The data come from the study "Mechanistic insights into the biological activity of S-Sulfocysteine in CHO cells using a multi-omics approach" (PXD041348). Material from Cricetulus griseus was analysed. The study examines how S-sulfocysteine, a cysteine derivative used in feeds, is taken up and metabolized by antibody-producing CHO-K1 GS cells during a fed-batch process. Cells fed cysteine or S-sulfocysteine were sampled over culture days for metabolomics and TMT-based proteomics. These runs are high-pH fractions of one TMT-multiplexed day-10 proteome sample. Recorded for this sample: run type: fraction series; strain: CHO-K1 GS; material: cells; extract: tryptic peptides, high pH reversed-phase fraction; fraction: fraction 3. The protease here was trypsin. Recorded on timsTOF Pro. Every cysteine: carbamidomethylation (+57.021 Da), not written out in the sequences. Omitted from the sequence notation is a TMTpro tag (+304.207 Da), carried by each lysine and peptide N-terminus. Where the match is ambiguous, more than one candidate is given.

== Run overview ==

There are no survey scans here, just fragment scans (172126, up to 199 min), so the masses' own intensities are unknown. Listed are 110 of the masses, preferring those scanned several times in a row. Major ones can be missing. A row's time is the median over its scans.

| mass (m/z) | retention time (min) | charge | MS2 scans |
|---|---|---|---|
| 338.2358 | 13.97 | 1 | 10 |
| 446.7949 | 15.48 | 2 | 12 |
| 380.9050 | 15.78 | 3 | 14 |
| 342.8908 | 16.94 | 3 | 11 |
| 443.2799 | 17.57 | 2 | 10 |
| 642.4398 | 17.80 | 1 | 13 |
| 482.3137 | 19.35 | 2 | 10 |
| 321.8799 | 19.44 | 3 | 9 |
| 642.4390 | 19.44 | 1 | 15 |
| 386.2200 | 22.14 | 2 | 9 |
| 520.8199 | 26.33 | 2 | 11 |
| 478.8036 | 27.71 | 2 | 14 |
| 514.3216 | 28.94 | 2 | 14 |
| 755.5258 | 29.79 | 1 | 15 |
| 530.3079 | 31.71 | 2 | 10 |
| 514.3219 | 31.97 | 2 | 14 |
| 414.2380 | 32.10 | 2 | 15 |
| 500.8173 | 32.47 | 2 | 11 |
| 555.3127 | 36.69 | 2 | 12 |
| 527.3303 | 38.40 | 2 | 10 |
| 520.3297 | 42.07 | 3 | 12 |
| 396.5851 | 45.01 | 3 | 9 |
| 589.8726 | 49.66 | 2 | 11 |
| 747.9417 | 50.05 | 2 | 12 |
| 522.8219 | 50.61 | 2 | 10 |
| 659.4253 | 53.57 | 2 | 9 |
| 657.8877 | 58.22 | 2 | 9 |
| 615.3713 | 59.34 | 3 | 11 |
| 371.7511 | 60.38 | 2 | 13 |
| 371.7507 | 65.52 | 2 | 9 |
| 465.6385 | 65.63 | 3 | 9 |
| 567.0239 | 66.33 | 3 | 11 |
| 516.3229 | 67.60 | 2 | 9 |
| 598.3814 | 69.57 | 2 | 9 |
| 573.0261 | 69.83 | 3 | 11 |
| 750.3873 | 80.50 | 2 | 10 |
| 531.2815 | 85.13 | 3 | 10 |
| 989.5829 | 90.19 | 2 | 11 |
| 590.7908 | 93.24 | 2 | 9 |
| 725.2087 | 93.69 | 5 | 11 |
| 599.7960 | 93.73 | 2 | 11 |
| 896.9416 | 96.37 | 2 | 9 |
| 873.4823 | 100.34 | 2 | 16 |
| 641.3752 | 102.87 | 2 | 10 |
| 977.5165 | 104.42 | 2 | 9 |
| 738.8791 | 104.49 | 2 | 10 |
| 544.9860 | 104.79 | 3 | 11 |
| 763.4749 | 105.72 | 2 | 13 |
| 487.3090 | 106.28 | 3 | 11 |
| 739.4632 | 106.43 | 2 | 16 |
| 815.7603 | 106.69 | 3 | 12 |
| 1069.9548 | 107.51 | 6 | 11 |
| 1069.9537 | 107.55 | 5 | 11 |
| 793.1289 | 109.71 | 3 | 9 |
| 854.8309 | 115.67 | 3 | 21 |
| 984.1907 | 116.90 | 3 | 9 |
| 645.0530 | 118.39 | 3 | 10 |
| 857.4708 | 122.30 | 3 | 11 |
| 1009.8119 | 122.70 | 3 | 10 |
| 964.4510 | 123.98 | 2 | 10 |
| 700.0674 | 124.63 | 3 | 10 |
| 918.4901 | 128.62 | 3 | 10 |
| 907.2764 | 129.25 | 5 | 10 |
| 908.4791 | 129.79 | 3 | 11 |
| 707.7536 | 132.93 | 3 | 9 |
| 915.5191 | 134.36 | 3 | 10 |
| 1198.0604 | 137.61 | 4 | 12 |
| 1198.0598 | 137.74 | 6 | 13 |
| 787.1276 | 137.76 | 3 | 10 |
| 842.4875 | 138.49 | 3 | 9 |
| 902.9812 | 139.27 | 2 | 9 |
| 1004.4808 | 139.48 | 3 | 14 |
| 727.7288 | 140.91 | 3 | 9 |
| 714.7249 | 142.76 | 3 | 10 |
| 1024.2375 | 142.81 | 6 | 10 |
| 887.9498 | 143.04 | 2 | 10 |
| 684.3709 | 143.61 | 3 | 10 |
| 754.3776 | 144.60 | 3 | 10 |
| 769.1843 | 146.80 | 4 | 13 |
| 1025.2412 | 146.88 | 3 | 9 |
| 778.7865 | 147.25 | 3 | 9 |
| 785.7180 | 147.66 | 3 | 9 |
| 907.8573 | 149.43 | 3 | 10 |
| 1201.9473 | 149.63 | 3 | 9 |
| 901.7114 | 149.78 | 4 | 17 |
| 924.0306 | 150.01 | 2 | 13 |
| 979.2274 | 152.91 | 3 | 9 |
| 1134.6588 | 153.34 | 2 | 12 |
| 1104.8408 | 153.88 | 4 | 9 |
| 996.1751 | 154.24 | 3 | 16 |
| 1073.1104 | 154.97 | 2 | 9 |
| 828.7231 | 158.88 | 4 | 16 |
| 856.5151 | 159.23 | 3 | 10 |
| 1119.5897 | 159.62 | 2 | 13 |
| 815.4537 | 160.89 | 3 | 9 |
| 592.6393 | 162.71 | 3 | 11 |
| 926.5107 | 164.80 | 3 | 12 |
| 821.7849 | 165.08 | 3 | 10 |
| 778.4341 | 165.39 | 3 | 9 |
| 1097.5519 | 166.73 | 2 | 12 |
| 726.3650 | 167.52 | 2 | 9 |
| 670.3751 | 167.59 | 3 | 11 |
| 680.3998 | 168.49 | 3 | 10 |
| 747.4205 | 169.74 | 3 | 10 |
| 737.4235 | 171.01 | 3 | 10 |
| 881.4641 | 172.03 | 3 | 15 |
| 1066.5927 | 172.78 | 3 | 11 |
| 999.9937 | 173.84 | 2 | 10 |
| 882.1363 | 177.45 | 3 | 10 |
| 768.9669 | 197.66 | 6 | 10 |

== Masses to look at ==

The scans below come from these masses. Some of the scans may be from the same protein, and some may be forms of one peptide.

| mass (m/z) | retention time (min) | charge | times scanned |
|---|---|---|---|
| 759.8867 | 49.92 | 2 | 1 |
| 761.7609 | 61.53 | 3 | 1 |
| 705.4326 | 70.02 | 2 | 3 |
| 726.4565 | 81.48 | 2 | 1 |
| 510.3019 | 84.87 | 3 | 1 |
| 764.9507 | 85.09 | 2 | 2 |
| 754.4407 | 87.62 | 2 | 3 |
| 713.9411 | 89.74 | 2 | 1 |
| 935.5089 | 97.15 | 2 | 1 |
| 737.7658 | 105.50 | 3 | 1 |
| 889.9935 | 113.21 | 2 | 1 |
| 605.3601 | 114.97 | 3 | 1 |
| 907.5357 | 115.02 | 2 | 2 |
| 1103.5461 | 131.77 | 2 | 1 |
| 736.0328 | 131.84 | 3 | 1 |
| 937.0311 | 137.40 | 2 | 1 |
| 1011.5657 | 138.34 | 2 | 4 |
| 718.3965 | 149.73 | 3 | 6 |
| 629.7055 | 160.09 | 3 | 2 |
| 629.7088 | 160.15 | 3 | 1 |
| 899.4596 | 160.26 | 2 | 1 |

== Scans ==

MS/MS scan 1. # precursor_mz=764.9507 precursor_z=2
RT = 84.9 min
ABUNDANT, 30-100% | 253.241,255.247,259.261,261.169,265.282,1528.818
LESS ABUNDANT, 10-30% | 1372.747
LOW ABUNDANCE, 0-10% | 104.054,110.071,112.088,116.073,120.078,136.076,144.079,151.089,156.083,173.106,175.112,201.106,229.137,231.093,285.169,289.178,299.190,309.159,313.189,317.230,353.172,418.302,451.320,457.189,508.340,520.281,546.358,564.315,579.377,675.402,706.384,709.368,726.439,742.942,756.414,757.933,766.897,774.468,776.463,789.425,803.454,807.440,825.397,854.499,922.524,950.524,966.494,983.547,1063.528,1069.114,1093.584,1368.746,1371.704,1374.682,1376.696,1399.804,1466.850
Sequences that fit:
#1 IQEQFQK (confidence 90%)
Marked peaks: 120.078 (immonium F), 418.302 (b1), 451.320 (y1), 546.358 (b2), 579.377 (y2), 675.402 (b3), 726.439 (y3), 803.454 (b4), 854.499 (y4), 922.524 (a5), 950.524 (b5), 983.547 (y5), 1093.584 (y6-H2O)

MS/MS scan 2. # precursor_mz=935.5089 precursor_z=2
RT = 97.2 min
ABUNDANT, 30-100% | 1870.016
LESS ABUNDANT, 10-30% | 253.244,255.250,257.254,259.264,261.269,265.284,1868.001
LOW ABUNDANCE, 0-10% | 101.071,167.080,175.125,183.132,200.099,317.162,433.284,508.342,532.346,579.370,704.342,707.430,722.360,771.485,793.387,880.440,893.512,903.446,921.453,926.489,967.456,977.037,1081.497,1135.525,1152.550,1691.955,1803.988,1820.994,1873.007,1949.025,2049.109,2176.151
Sequences that fit:
#1 QVADQMWQAGK (confidence 90%)
Marked peaks: 101.071 (immonium Q), 508.342 (y2), 532.346 (b2), 579.370 (y3), 707.430 (y4), 893.512 (y5), 926.489 (precursor-H2O^2), 1870.016 (precursor)
Probable second peptide in the scan: QSGQTDPLQKEEVQAGVDAANSSAQQYQR, 4+, precursor 936.24. Ions: 793.387 (y6), 921.453 (b6), 967.456 (y8), 1081.497 (y9), 1691.955 (b10), 1820.994 (b11), 2049.109 (b13)

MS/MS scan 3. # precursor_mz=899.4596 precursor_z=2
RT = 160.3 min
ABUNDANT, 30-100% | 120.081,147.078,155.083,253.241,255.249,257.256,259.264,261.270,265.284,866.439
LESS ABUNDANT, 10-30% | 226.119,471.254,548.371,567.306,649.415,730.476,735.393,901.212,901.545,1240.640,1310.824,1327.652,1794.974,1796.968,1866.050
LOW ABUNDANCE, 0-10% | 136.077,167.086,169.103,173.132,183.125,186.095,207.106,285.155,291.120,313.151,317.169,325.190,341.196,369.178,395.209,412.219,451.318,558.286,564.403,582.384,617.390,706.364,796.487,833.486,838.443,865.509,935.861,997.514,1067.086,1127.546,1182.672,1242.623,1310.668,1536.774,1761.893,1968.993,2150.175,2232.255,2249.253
Sequences that fit:
#1 FDPAMFNISPGAVQ (confidence 99%)
Marked peaks: 120.081 (immonium F), 147.078 (y1), 471.254 (y5), 558.286 (y6), 567.306 (b2), 735.393 (b4), 838.443 (a5), 866.439 (b5), 1127.546 (b7), 1240.640 (b8), 1327.652 (b9)

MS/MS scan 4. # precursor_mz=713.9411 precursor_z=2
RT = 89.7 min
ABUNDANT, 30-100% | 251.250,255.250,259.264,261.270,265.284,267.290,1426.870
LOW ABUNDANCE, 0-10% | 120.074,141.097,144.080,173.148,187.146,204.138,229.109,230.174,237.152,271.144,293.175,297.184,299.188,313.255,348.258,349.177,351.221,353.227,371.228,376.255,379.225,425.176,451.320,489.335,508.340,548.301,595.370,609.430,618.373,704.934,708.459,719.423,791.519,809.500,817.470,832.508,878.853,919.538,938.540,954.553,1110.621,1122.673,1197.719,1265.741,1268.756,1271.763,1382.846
Sequences that fit:
#1 AIETLSGK (confidence 90%)
Marked peaks: 348.258 (a1), 376.255 (b1), 451.320 (y1), 489.335 (b2), 508.340 (y2), 595.370 (y3), 618.373 (b3), 704.934 (precursor-H2O^2), 708.459 (y4), 719.423 (b4), 809.500 (y5), 832.508 (b5), 919.538 (b6), 938.540 (y6), 1426.870 (precursor)

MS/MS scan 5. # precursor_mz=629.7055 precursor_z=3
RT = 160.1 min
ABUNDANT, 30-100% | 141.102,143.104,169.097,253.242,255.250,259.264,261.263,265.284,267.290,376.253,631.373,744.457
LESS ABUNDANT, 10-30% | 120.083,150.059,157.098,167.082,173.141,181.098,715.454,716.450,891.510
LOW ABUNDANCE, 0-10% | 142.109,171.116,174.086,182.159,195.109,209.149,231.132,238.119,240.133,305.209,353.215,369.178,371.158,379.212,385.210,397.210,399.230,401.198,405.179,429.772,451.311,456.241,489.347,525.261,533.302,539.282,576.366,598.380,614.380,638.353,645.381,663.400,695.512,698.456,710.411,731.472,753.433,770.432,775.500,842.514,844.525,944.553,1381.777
Sequences that fit:
#1 AISSLDLLGDFK (confidence 90%)
Marked peaks: 120.083 (immonium F), 376.253 (b1), 451.311 (y1), 576.366 (b3), 598.380 (y2), 645.381 (b4-H2O), 663.400 (b4), 770.432 (y4), 891.510 (b6), 1381.777 (y10-NH3)

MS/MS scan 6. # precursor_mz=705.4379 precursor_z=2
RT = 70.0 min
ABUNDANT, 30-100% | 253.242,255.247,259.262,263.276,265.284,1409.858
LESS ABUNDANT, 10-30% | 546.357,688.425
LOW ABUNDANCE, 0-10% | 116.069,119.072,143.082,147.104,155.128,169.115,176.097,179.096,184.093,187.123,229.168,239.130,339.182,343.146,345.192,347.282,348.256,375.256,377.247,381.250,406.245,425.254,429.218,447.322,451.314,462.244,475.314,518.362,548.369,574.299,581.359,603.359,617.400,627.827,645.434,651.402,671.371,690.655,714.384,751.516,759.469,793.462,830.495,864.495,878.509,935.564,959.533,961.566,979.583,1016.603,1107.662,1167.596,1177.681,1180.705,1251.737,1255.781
Sequences that fit:
#1 AVAAAAAEK (confidence 90%)
Marked peaks: 348.256 (a1), 447.322 (a2), 451.314 (y1), 475.314 (b2), 518.362 (a3), 546.357 (b3), 617.400 (b4), 651.402 (y3), 688.425 (b5), 759.469 (b6), 793.462 (y5), 830.495 (b7), 864.495 (y6), 935.564 (y7), 959.533 (b8), 1016.603 (y8-H2O)

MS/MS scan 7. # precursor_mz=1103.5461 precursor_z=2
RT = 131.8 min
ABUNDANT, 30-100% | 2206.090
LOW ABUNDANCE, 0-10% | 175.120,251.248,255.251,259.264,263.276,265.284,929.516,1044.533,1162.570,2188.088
Sequences that fit:
#1 SGYAFVDYPDQNWAIR (confidence 60%)
#2 something else (confidence 40%)
Marked peaks: 175.120 (y1), 929.516 (b6), 1044.533 (b7), 1162.570 (y9), 2206.090 (precursor)

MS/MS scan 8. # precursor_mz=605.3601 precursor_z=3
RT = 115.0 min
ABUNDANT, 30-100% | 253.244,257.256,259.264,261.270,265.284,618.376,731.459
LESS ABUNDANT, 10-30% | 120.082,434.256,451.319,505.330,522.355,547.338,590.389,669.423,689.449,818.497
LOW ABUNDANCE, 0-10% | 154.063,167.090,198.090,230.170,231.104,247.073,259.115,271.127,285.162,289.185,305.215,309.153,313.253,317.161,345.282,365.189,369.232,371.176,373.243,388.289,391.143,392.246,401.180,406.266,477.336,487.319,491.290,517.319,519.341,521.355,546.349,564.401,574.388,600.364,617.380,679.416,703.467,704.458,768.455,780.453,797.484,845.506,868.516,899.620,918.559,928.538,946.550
Sequences that fit:
#1 ELALNTAQFAK (confidence 99%)
Marked peaks: 120.082 (immonium F), 305.215 (cleaved tag), 434.256 (b1), 451.319 (y1), 505.330 (y2-NH3), 519.341 (a2), 522.355 (y2), 547.338 (b2), 600.364 (b3-H2O), 618.376 (b3), 669.423 (y3), 703.467 (a4), 731.459 (b4), 780.453 (y4-NH3), 797.484 (y4), 845.506 (b5), 868.516 (y5), 918.559 (a6), 928.538 (b6-H2O), 946.550 (b6)

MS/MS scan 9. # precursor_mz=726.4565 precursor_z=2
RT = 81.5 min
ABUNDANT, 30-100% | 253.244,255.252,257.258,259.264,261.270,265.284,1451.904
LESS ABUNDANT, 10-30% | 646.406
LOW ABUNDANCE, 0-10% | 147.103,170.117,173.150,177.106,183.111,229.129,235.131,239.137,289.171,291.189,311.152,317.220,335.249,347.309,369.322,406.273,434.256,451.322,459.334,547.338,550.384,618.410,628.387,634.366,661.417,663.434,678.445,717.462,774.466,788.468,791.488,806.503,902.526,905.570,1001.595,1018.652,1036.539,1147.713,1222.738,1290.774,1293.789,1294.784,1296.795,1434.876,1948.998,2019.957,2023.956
Sequences that fit:
#1 EIVQQVK (confidence 90%)
Marked peaks: 434.256 (b1), 451.322 (y1), 547.338 (b2), 550.384 (y2), 618.410 (a3), 628.387 (b3-H2O), 646.406 (b3), 661.417 (y3-NH3), 678.445 (y3), 774.466 (b4), 806.503 (y4), 902.526 (b5), 905.570 (y5), 1001.595 (b6), 1018.652 (y6), 1451.904 (precursor)

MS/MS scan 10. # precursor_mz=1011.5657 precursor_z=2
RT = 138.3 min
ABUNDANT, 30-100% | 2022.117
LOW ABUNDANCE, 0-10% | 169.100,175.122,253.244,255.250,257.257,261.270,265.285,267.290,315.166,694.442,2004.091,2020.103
Sequences that fit:
#1 LYIGNLSPAVTADDLR (confidence 60%)
#2 something else (confidence 40%)
Marked peaks: 175.122 (y1), 694.442 (b3), 2022.117 (precursor)

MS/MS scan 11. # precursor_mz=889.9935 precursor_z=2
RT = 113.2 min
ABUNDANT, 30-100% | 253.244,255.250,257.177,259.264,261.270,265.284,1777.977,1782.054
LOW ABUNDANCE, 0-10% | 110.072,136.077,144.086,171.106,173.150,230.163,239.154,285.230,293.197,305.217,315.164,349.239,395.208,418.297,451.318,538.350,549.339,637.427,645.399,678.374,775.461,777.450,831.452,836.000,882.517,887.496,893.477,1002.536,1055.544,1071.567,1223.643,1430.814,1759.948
Sequences that fit:
#1 IMEVDYSVSK (confidence 90%)
Marked peaks: 136.077 (immonium Y), 418.297 (b1), 451.318 (y1), 538.350 (y2), 549.339 (b2), 637.427 (y3), 678.374 (b3), 777.450 (b4), 1002.536 (y6), 1055.544 (b6), 1223.643 (b8-H2O)

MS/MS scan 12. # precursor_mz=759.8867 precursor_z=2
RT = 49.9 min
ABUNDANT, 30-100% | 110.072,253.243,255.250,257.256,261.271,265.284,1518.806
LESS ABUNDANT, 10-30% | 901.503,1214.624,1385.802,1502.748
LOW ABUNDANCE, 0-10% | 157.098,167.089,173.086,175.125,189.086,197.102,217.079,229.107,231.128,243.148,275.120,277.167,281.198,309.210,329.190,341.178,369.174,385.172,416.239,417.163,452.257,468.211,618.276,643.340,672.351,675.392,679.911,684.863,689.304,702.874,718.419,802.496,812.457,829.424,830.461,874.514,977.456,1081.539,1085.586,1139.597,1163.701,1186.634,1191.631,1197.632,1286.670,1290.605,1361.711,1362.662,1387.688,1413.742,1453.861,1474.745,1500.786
Sequences that fit:
#1 TLSSHAPSEATN (confidence 65%)
#2 something else (confidence 35%)
Marked peaks: 110.072 (immonium H), 217.079 (y2-NH3), 385.172 (int(APSE)), 417.163 (y4-NH3), 618.276 (y6), 643.340 (b10^2), 675.392 (b4-H2O), 684.863 (b11-H2O^2), 689.304 (y7), 812.457 (b5-H2O), 830.461 (b5), 901.503 (b6), 1085.586 (b8), 1186.634 (a9), 1214.624 (b9)

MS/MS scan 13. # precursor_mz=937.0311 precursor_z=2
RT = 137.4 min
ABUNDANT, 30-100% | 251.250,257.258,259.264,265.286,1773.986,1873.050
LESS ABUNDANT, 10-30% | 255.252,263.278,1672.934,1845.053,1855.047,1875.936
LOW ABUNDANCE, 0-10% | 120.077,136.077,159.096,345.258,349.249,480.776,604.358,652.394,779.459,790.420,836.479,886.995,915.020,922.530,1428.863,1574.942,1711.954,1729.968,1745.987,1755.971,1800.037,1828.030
Sequences that fit: not identified

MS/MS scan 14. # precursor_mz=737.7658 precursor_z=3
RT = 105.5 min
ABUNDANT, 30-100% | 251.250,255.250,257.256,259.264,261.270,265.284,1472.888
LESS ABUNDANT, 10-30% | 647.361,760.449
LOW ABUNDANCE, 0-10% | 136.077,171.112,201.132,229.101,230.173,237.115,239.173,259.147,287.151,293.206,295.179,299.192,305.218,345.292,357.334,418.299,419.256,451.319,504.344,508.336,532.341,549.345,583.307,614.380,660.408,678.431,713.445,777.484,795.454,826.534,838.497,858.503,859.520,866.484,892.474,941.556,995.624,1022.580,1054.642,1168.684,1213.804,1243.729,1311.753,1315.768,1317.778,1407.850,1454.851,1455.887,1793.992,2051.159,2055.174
Compared with scan 11, the neutral mass is about 432.30 Da heavier. Recurring here: scan 11's b1, b2 and y1.
Sequences that fit:
#1 IMEVDYSVSKK (confidence 90%)
Marked peaks: 136.077 (immonium Y), 418.299 (b1), 451.319 (y1), 549.345 (b2), 660.408 (y6^2), 892.474 (b5), 1793.992 (y10)
Probable second peptide in the scan: NIDLVYK, 2+, precursor 736.95. Ions: 532.341 (b2), 614.380 (y2), 713.445 (y3), 760.449 (b4), 826.534 (y4), 859.520 (b5), 941.556 (y5), 1022.580 (b6), 1054.642 (y6)

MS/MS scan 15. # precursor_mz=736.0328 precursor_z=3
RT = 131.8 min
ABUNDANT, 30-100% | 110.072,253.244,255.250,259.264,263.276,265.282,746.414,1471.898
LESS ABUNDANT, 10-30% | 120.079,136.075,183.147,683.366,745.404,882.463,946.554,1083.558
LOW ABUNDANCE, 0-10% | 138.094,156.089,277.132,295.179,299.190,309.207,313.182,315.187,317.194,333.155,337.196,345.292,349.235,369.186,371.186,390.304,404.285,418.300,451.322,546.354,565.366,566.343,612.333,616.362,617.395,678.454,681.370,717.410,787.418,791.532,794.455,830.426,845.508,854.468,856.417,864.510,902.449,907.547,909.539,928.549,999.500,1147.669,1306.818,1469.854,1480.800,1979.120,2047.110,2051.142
Sequences that fit:
#1 SGYAFVDYPDQNWAIR (confidence 90%)
Marked peaks: 120.079 (immonium F), 136.075 (immonium Y), 612.333 (b3), 683.366 (b4), 787.418 (y6), 830.426 (b5), 902.449 (y7), 999.500 (y8)
Probable second peptide in the scan: LQAEVTLPSVQGDLK, 3+, precursor 736.10. Ions: 451.322 (y1), 546.354 (b2), 617.395 (b3), 845.508 (b5), 864.510 (y5), 946.554 (b6), 1147.669 (y8)

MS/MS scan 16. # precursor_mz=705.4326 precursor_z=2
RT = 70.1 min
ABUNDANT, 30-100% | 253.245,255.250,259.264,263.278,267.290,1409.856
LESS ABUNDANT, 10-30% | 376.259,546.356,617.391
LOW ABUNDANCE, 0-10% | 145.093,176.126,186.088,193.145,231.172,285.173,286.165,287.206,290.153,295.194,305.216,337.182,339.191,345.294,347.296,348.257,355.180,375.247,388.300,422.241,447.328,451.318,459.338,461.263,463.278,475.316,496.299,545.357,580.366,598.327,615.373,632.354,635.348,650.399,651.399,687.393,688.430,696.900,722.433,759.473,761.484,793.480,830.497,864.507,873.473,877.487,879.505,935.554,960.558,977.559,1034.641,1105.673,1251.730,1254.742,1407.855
Same precursor as scan 6 and at about the same time. Shared peaks include scan 6's b5, b6, b7, y1, y3, y5, y6 and y7.
Sequences that fit:
#1 AVAAAAAEK (confidence 90%)
Marked peaks: 305.216 (cleaved tag), 348.257 (a1), 376.259 (b1), 447.328 (a2), 451.318 (y1), 475.316 (b2), 546.356 (b3), 580.366 (y2), 617.391 (b4), 651.399 (y3), 688.430 (b5), 722.433 (y4), 759.473 (b6), 793.480 (y5), 830.497 (b7), 864.507 (y6), 935.554 (y7), 1409.856 (precursor)

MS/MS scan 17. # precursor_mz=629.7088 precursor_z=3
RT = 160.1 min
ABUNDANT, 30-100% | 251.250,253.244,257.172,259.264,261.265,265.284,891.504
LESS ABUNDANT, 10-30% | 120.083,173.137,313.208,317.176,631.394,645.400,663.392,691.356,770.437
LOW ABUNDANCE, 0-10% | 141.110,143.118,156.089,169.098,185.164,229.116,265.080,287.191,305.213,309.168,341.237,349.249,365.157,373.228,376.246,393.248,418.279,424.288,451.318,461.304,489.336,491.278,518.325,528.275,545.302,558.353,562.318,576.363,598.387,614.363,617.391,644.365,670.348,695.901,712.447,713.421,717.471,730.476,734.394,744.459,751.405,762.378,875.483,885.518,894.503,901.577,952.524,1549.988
The same precursor as scan 5 and at about the same time. Recurring here: that scan's b1, b3, b4, b6, y1, y2 and y4.
Sequences that fit:
#1 AISSLDLLGDFK (confidence 99%)
Marked peaks: 120.083 (immonium F), 305.213 (cleaved tag), 376.246 (b1), 451.318 (y1), 489.336 (b2), 558.353 (b3-H2O), 576.363 (b3), 598.387 (y2), 645.400 (b4-H2O), 663.392 (b4), 713.421 (y3), 770.437 (y4), 891.504 (b6)

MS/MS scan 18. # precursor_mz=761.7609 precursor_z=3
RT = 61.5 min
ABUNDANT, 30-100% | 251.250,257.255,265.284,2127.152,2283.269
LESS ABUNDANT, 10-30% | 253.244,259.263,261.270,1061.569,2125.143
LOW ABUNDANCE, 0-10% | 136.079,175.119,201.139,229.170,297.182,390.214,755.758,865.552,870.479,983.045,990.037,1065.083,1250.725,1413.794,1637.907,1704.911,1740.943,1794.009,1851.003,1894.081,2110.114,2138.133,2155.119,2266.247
Sequences that fit:
#1 QQEQKYPQGVVSQR (confidence 90%)
Marked peaks: 175.119 (y1), 390.214 (y3), 755.758 (precursor-H2O^3), 870.479 (y8), 1250.725 (b5), 1413.794 (b6), 1704.911 (y12-H2O), 1851.003 (y13), 1894.081 (b11), 2283.269 (precursor)

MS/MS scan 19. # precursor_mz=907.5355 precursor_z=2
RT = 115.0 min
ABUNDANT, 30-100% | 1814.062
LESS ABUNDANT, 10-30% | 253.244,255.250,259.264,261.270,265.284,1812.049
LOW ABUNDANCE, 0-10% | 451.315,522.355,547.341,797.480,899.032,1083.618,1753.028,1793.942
Same neutral mass as scan 8, in a different charge state and at about the same time. The peaks in common include scan 8's b2, y1, y2 and y4.
Sequences that fit:
#1 ELALNTAQFAK (confidence 90%)
Marked peaks: 451.315 (y1), 522.355 (y2), 547.341 (b2), 797.480 (y4), 899.032 (precursor-NH3^2), 1083.618 (y7), 1814.062 (precursor)

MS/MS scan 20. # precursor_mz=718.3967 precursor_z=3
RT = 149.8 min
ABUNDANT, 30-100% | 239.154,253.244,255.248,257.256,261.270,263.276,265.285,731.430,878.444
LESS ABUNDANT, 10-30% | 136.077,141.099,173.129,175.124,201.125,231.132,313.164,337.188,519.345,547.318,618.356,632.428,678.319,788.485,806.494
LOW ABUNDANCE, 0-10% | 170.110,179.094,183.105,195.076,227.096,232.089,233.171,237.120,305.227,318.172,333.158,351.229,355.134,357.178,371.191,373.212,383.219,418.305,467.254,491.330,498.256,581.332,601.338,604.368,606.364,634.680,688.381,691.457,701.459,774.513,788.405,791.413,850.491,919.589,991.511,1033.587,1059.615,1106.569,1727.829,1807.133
Sequences that fit:
#1 ITISSLQDLSIYNPER (confidence 99%)
Marked peaks: 136.077 (immonium Y), 418.305 (b1), 519.345 (b2), 632.428 (b3), 678.319 (y5), 701.459 (b4-H2O), 788.485 (b5-H2O), 791.413 (y6), 806.494 (b5), 878.444 (y7), 919.589 (b6), 991.511 (y8), 1106.569 (y9)

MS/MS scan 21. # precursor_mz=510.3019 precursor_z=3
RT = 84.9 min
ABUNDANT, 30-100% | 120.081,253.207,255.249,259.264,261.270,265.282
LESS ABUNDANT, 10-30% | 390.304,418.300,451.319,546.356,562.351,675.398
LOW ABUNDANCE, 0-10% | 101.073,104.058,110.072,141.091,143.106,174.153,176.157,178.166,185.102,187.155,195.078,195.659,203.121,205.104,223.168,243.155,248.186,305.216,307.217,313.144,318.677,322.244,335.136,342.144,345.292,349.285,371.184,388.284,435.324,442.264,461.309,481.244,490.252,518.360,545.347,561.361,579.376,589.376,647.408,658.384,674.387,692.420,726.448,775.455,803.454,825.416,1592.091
The same neutral mass as scan 1, in a different charge state and at about the same time. The peaks in common include scan 1's b1, b2, b3, b4, y1, y2 and y3.
Sequences that fit:
#1 IQEQFQK (confidence 99%)
Marked peaks: 120.081 (immonium F), 305.216 (cleaved tag), 390.304 (a1), 418.300 (b1), 451.319 (y1), 518.360 (a2), 546.356 (b2), 562.351 (y2-NH3), 579.376 (y2), 647.408 (a3), 675.398 (b3), 726.448 (y3), 803.454 (b4)

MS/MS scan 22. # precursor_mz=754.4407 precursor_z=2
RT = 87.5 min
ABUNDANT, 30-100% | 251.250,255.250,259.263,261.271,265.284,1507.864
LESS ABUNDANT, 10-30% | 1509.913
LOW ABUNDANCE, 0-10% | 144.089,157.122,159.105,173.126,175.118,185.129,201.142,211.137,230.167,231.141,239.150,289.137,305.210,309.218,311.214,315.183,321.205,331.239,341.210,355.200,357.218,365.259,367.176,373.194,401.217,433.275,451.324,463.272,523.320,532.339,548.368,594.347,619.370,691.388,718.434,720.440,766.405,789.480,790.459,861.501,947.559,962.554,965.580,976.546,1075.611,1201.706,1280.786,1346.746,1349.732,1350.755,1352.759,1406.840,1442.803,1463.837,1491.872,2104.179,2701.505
Sequences that fit:
#1 QVSVALSSGSIR (confidence 90%)
Marked peaks: 175.118 (y1), 357.218 (y3-H2O), 433.275 (b1), 532.339 (b2), 619.370 (b3), 718.434 (b4), 789.480 (b5), 976.546 (y10), 1075.611 (y11), 1507.864 (precursor)

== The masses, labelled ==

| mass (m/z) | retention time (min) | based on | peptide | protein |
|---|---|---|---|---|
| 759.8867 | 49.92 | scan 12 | TLSSHAPSEATN (uncertain) | Snx1, if the peptide is right |
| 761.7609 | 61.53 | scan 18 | QQEQKYPQGVVSQR | Igf2bp2 |
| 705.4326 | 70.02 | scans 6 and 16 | AVAAAAAEK | Nudcd3 |
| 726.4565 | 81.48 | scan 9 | EIVQQVK | Igf2bp2 |
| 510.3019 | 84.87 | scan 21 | IQEQFQK | Nudcd3 |
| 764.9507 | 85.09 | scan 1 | IQEQFQK | Nudcd3 |
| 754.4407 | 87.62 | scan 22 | QVSVALSSGSIR | Nudcd3 |
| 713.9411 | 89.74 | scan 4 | AIETLSGK | Igf2bp2 |
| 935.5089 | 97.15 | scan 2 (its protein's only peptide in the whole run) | QVADQMWQAGK | Protein YIPF3 (A0A061IPS1) (rests on one peptide) |
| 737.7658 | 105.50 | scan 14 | IMEVDYSVSKK | Igf2bp2 |
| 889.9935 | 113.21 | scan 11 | IMEVDYSVSK | Igf2bp2 |
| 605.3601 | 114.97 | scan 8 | ELALNTAQFAK | Snx1 |
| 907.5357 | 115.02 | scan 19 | ELALNTAQFAK | Snx1 |
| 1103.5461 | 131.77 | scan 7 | SGYAFVDYPDQNWAIR (uncertain) | Igf2bp2, if the peptide is right |
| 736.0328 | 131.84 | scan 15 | SGYAFVDYPDQNWAIR | Igf2bp2 |
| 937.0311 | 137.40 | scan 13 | unknown | - |
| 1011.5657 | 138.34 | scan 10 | LYIGNLSPAVTADDLR (uncertain) | Igf2bp2, if the peptide is right |
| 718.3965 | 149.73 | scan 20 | ITISSLQDLSIYNPER | Igf2bp2 |
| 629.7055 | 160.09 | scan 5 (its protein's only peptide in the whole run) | AISSLDLLGDFK | Protein Shroom4 (A0A061HV65) (rests on one peptide) |
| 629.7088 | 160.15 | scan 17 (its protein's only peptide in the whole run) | AISSLDLLGDFK | Protein Shroom4 (A0A061HV65) (rests on one peptide) |
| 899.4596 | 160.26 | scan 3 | FDPAMFNISPGAVQ | Nudcd3 |

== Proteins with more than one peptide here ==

- Scans 1, 3, 6, 16, 21 and 22: 4 peptides of NudC domain-containing protein 3 (Nudcd3, G3HMA9). These scans cover residues 97-105, 173-179, 216-227 and 349-362 of its 363 residues.
- Scans 4, 9, 11, 14, 15, 18 and 20: 7 peptides of Insulin-like growth factor 2 mRNA-binding protein 2 (Igf2bp2, A0A9J7FV91). These scans cover residues 38-61, 68-78, 307-322 and 598-618 of its 620 residues. Scans 7 and 10 may belong here too.